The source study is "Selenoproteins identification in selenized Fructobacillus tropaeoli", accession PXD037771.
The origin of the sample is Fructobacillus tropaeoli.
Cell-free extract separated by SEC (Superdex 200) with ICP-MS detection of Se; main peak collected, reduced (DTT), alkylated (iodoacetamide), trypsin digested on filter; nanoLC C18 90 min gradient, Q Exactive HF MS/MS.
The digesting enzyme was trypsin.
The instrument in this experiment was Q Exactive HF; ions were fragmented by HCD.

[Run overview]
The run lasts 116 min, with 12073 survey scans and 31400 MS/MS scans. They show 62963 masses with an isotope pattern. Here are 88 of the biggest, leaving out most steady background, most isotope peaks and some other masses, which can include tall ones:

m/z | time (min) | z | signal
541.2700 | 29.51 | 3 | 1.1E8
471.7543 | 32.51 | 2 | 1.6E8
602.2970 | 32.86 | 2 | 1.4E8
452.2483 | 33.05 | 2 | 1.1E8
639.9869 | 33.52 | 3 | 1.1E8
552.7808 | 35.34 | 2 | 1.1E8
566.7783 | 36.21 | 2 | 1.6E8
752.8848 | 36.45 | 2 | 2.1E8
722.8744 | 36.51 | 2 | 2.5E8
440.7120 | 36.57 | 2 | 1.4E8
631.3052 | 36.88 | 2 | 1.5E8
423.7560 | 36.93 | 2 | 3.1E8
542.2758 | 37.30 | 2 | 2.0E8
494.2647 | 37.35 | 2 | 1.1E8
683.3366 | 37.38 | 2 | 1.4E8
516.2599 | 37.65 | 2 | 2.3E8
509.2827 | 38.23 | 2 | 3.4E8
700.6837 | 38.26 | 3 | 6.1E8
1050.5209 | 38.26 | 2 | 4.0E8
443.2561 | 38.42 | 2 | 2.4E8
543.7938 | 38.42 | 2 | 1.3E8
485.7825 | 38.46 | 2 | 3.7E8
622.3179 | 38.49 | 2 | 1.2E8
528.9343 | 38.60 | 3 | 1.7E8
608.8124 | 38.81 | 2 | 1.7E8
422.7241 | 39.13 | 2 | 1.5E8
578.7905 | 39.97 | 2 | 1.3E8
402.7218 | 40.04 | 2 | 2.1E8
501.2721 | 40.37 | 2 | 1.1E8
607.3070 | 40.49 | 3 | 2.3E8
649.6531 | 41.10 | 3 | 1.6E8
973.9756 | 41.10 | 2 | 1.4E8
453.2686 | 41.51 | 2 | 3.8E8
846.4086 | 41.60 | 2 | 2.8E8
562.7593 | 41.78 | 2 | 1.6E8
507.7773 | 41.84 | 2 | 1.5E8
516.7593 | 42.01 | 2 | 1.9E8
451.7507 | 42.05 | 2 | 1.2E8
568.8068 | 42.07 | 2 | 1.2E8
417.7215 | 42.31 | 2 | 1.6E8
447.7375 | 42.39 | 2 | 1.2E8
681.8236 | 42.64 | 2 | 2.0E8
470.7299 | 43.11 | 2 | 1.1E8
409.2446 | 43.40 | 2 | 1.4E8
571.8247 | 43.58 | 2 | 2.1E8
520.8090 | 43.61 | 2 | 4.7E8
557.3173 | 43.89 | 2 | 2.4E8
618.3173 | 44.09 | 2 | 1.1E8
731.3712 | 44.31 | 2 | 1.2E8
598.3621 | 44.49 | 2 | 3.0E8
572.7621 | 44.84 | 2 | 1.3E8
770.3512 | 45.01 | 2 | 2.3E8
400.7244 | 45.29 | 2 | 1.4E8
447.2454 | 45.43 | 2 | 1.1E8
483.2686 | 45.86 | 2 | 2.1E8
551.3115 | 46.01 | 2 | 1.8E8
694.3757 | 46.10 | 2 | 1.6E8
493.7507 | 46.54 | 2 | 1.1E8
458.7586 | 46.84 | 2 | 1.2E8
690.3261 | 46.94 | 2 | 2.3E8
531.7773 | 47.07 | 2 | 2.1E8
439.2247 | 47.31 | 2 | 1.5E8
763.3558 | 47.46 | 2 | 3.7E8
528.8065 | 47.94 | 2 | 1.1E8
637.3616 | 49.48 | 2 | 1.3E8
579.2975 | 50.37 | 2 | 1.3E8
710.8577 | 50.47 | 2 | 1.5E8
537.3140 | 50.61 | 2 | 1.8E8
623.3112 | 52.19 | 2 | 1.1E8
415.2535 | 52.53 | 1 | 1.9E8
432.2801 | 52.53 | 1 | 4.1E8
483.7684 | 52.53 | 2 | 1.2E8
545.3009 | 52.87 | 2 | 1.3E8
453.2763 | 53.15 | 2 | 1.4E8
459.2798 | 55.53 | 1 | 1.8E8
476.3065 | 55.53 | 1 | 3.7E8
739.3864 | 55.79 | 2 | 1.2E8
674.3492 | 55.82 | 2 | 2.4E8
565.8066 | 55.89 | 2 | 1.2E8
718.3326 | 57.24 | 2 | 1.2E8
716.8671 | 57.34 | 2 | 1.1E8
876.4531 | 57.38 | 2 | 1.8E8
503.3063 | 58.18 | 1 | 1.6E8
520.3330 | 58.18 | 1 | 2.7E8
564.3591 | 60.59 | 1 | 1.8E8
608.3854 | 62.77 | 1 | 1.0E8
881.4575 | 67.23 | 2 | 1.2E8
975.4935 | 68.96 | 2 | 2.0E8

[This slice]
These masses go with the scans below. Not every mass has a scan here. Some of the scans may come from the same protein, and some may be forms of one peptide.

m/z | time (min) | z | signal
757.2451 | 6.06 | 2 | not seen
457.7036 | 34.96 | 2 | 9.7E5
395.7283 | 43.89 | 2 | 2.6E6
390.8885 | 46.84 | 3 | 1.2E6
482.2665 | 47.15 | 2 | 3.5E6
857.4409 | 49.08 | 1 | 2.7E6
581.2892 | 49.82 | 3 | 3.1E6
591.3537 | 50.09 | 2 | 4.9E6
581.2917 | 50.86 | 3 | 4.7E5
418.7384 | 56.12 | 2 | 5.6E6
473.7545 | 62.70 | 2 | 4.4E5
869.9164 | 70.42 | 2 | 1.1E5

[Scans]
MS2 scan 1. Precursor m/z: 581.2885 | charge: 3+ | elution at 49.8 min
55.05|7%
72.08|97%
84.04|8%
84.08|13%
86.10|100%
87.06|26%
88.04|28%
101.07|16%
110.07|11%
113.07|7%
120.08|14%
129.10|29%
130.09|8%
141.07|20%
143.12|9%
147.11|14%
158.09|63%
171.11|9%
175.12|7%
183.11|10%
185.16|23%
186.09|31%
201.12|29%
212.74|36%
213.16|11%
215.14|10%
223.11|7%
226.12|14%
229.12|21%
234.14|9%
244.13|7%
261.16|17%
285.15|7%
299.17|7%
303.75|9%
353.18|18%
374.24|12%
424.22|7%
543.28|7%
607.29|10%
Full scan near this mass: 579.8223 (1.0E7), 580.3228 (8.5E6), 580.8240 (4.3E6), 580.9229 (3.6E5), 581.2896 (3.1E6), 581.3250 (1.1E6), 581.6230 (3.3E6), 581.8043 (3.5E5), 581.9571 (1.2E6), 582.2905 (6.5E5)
Fragment matches:
72.08  imm V
84.04  imm E-H2O
84.08  imm K-NH3
86.10  imm L/I
87.06  a1+
88.04  imm D
110.07  imm H
120.08  imm F
129.10  y1-H2O+
130.09  y1-NH3+
143.12  internal AV-CO
147.11  y1+
158.09  a2+
171.11  internal AV
186.09  b2+
201.12  internal EV-CO
229.12  internal EV
244.13  y2-NH3+
261.16  y2+
285.15  b3+
374.24  y3+
Rank 1: NAVDNGHEVVAFDLNK
Assignment confidence: 90%
Source protein: 6-phosphogluconate dehydrogenase (FTRO_0030920, A0A3F3H2I4)

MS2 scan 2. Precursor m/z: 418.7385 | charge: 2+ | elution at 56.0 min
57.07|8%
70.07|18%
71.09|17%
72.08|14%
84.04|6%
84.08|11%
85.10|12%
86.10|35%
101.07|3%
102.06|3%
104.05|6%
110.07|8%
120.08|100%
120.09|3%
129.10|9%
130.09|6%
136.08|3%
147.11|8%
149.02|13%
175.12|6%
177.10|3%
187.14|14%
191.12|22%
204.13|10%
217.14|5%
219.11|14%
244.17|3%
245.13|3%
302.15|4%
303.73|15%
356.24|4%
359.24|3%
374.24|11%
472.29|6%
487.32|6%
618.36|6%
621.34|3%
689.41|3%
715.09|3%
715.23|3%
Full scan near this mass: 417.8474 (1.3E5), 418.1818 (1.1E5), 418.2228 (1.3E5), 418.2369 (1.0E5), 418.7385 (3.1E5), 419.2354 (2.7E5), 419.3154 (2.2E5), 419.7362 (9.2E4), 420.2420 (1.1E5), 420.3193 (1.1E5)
Fragment matches:
84.08  imm K-NH3
86.10  imm L/I
104.05  imm M
120.08  imm F
129.10  y1-H2O+
130.09  y1-NH3+
147.11  y1+
191.12  a2+
204.13  y2+
217.14  internal MI-CO
219.11  b2+
244.17  y5++
245.13  internal MI
302.15  internal MIG
374.24  y4+
487.32  y5+
618.36  y6+
689.41  y7+
Rank 1: FAMIGLGK
Assignment confidence: 99%
Source protein: 6-phosphogluconate dehydrogenase (FTRO_0030920, A0A3F3H2I4)

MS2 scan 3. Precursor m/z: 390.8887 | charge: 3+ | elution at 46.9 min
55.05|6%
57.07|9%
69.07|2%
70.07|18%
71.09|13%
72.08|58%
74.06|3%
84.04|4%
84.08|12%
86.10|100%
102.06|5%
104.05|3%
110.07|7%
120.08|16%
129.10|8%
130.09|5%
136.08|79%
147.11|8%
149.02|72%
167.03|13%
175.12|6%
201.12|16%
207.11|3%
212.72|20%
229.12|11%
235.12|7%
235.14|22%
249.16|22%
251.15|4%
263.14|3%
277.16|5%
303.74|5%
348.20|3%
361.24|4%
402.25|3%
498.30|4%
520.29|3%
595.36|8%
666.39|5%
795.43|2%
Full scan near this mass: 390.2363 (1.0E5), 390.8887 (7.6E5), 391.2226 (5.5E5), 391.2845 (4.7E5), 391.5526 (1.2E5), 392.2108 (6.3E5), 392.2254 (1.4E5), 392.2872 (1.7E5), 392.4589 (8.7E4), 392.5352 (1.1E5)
Fragment matches:
70.07  imm P
72.08  imm V
74.06  y1++
84.04  imm E-H2O
84.08  imm K-NH3
86.10  imm L/I
102.06  imm E
110.07  imm H
129.10  y1-H2O+
130.09  y1-NH3+
136.08  imm Y
147.11  y1+
201.12  internal VE-CO
229.12  internal VE
235.12  internal PH
235.14  internal YV-CO
249.16  a2+
251.15  internal HL
263.14  internal YV
277.16  b2+
348.20  internal PHL
361.24  y3+
498.30  y4+
520.29  y9-H2O++
595.36  y5+
666.39  y6+
795.43  y7+
Rank 1: LYVEAPHLTK
Assignment confidence: 99%
Source protein: ATPase component (YhaQ) (R53137_KAKDMLNK_01394, A0ABN9Z328)

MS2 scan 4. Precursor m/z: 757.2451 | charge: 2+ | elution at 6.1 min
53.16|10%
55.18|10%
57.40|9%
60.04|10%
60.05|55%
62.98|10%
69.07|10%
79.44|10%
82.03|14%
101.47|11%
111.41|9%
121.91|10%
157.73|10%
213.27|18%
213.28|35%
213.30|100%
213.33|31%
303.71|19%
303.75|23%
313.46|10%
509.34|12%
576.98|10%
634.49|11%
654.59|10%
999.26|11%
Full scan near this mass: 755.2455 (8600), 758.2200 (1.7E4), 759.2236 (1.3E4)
Fragment matches: none
Rank 1: unidentified

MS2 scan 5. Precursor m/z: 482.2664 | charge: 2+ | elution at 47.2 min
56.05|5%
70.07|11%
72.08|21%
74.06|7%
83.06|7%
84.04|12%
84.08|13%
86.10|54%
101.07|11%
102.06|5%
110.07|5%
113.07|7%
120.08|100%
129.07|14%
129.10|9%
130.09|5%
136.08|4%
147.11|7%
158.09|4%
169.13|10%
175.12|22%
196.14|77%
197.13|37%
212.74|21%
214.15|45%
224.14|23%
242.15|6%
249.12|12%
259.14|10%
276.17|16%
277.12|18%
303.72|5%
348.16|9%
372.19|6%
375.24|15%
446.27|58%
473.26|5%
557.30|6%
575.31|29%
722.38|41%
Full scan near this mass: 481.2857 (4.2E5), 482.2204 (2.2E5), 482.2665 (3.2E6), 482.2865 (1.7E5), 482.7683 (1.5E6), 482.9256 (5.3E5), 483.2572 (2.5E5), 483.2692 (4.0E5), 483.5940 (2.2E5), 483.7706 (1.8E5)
Fragment matches:
72.08  imm V
74.06  imm T
84.04  imm E-H2O
86.10  imm L/I
101.07  a1+
102.06  imm E
120.08  imm F
158.09  y1-NH3+
175.12  y1+
214.15  a2+
224.14  b2-H2O+
242.15  b2+
249.12  internal FE-CO
259.14  y2-NH3+
276.17  y2+
277.12  internal FE
348.16  internal FEA
372.19  b3-NH3+
375.24  y3+
446.27  y4+
473.26  prec-H2O++
557.30  y5-H2O+
575.31  y5+
722.38  y6+
Rank 1: QIFEAVTR
Assignment confidence: 99%
Source protein: ATPase component (YhaQ) (R53137_KAKDMLNK_01394, A0ABN9Z328)

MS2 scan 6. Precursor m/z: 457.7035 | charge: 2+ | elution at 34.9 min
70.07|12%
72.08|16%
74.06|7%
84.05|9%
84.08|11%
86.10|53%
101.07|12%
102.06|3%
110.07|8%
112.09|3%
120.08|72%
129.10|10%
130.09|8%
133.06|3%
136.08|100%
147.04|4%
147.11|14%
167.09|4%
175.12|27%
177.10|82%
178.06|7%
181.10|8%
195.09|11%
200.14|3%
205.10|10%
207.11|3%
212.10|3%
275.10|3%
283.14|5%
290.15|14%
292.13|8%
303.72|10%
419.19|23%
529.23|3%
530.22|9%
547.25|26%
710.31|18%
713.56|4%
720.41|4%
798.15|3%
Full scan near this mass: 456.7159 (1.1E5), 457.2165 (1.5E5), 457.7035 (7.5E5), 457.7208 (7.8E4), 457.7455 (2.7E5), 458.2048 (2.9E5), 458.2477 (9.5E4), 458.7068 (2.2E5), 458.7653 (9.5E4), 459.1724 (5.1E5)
Fragment matches:
84.05  imm E-H2O
101.07  imm Q
102.06  imm E
112.09  imm R-NH3
120.08  imm F
136.08  imm Y
175.12  y1+
177.10  a2+
205.10  b2+
290.15  y2+
292.13  internal YQ
419.19  y3+
529.23  y4-H2O+
530.22  y4-NH3+
547.25  y4+
710.31  y5+
Rank 1: GFYQEDR
Assignment confidence: 99%
Source protein: DUF1027 family (YutD) (R53137_KAKDMLNK_00597, A0ABM9MS58)

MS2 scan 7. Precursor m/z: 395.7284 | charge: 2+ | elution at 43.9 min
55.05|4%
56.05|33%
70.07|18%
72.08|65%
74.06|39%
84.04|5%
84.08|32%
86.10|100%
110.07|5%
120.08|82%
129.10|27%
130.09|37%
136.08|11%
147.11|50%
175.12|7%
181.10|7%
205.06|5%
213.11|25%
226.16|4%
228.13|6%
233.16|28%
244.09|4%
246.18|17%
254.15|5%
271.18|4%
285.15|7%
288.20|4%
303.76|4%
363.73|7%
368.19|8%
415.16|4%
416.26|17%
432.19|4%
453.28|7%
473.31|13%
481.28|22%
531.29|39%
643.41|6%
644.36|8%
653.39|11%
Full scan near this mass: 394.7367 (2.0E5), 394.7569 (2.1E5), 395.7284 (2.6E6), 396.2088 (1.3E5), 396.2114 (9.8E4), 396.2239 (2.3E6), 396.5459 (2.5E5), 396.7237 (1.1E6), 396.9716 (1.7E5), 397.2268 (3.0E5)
Fragment matches:
72.08  imm V
84.08  imm K-NH3
86.10  imm L/I
129.10  y1-H2O+
130.09  y1-NH3+
147.11  y1+
205.06  b2+
246.18  y2+
254.15  b3-CH4SO+
285.15  internal GLN
363.73  prec-CH4SO++
368.19  b4-CH4SO+
415.16  b4-NH3+
432.19  b4+
473.31  y4+
481.28  b5-CH4SO+
643.41  y6+
Rank 1: M(+15.99)GLNLVK
Assignment confidence: 99%
Source protein: 6-phosphogluconate dehydrogenase (FTRO_0030920, A0A3F3H2I4)

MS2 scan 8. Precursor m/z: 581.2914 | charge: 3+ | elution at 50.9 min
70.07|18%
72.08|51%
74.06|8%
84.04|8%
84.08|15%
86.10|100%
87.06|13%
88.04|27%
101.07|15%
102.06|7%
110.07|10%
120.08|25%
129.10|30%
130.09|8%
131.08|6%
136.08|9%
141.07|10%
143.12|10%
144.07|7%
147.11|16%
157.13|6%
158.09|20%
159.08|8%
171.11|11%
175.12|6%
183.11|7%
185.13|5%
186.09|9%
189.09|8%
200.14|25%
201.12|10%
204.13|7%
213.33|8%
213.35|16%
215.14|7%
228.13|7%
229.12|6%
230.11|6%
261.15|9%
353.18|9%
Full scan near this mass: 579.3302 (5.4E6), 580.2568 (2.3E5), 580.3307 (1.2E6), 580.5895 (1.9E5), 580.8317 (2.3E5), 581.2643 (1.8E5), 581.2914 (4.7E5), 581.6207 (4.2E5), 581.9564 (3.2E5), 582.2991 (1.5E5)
Fragment matches:
72.08  imm V
74.06  y1++
84.04  imm E-H2O
84.08  imm K-NH3
86.10  imm L/I
87.06  a1+
88.04  imm D
102.06  imm E
110.07  imm H
120.08  imm F
129.10  y1-H2O+
130.09  y1-NH3+
131.08  y2++
143.12  internal AV-CO
147.11  y1+
158.09  a2+
171.11  internal AV
186.09  b2+
200.14  internal LN-CO
201.12  internal EV-CO
228.13  internal LN
229.12  internal EV
261.15  y2+
Rank 1: NAVDNGHEVVAFDLNK
Assignment confidence: 30%
Source protein: 6-phosphogluconate dehydrogenase (FTRO_0030920, A0A3F3H2I4), if the peptide is right

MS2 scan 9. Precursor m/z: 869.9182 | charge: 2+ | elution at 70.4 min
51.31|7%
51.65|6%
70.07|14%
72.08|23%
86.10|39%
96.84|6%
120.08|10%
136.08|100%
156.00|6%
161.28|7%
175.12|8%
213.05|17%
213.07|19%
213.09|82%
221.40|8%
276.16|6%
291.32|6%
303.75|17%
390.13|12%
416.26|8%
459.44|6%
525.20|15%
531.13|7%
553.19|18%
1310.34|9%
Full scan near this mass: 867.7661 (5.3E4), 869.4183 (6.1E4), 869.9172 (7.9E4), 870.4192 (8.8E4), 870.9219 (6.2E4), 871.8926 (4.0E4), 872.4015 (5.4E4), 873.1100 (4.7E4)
Fragment matches:
72.08  imm V
86.10  imm L/I
136.08  imm Y
175.12  y1+
390.13  b3+
416.26  y3+
525.20  a4+
553.19  b4+
Rank 1: (-17.03)-QYDYIVGDISADQLR
Assignment confidence: 90%
Source protein: DUF1027 family (YutD) (R53137_KAKDMLNK_00597, A0ABM9MS58)

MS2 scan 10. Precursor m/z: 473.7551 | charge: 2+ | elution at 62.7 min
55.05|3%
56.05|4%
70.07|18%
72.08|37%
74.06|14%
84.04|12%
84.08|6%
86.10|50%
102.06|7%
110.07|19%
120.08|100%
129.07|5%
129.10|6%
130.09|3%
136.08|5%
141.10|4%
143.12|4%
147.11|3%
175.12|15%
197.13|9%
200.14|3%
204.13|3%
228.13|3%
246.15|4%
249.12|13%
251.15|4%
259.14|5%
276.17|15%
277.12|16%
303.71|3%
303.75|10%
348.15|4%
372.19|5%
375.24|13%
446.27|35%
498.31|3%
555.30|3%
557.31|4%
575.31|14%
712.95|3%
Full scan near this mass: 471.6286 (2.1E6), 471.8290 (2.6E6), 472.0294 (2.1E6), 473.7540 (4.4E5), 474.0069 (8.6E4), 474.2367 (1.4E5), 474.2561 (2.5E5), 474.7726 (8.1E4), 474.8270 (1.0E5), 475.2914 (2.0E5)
Compared with scan 5, the neutral mass is about 17.02 Da lighter. The peaks in common include that scan's y1+, y2+, y3+, y4+ and y5+.
Fragment matches:
72.08  imm V
74.06  imm T
84.04  a1+
86.10  imm L/I
102.06  imm E
120.08  imm F
175.12  y1+
197.13  a2+
249.12  internal FE-CO
259.14  y2-NH3+
276.17  y2+
277.12  internal FE
348.15  internal FEA
372.19  b3+
375.24  y3+
446.27  y4+
557.31  y5-H2O+
575.31  y5+
Rank 1: (-17.03)-QIFEAVTR
Assignment confidence: 99%
Source protein: ATPase component (YhaQ) (R53137_KAKDMLNK_01394, A0ABN9Z328)

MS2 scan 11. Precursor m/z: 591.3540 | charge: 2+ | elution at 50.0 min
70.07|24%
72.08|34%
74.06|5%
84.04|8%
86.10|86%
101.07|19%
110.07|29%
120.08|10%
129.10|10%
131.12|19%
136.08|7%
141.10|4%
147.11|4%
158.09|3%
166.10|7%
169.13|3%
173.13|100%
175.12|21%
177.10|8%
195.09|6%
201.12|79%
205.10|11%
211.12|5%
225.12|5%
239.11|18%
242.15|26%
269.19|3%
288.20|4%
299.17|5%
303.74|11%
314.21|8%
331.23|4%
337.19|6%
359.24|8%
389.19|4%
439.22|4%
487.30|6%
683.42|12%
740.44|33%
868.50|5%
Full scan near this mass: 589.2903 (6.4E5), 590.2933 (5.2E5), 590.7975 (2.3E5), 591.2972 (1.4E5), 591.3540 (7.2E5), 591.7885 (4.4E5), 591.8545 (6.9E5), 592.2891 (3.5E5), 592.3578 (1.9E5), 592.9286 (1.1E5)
Fragment matches:
70.07  imm P
72.08  imm V
74.06  a1+
84.04  imm Q-NH3
86.10  imm L/I
101.07  imm Q
158.09  y1-NH3+
173.13  a2+
175.12  y1+
201.12  b2+
242.15  internal LQ
288.20  y2+
299.17  internal LQG
314.21  b3+
359.24  y3+
487.30  y4+
683.42  y6+
740.44  y7+
868.50  y8+
Rank 1: TVLQGPVQAIR
Assignment confidence: 99%
Source protein: ATPase component (YhaQ) (R53137_KAKDMLNK_01394, A0ABN9Z328)

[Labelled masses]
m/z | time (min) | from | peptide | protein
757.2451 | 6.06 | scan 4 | unknown | -
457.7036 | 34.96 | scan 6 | GFYQEDR | DUF1027 family (YutD) (A0ABM9MS58)
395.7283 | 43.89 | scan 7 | M(+15.99)GLNLVK | 6-phosphogluconate dehydrogenase (A0A3F3H2I4)
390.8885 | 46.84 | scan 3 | LYVEAPHLTK | ATPase component (YhaQ) (A0ABN9Z328)
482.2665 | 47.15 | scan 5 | QIFEAVTR | ATPase component (YhaQ) (A0ABN9Z328)
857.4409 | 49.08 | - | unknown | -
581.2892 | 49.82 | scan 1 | NAVDNGHEVVAFDLNK | 6-phosphogluconate dehydrogenase (A0A3F3H2I4)
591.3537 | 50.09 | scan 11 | TVLQGPVQAIR | ATPase component (YhaQ) (A0ABN9Z328)
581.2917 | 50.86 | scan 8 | NAVDNGHEVVAFDLNK (only a guess) | 6-phosphogluconate dehydrogenase (A0A3F3H2I4), if the peptide is right
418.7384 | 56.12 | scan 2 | FAMIGLGK | 6-phosphogluconate dehydrogenase (A0A3F3H2I4)
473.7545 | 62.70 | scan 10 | (-17.03)-QIFEAVTR | ATPase component (YhaQ) (A0ABN9Z328)
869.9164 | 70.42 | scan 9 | (-17.03)-QYDYIVGDISADQLR | DUF1027 family (YutD) (A0ABM9MS58)

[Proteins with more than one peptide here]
- Scans 1, 2 and 7: 3 peptides of 6-phosphogluconate dehydrogenase (FTRO_0030920, A0A3F3H2I4). These scans cover residues 3-33 of its 302 residues. Scan 8 may belong here too.
- Scans 3, 5, 10 and 11: 3 peptides of ATPase component (YhaQ) (R53137_KAKDMLNK_01394, A0ABN9Z328). These scans cover residues 207-217, 225-234 and 265-272 of its 298 residues.
- Scans 6 and 9: 2 peptides of DUF1027 family (YutD) (R53137_KAKDMLNK_00597, A0ABM9MS58). These scans cover residues 62-76 and 79-85 of its 352 residues.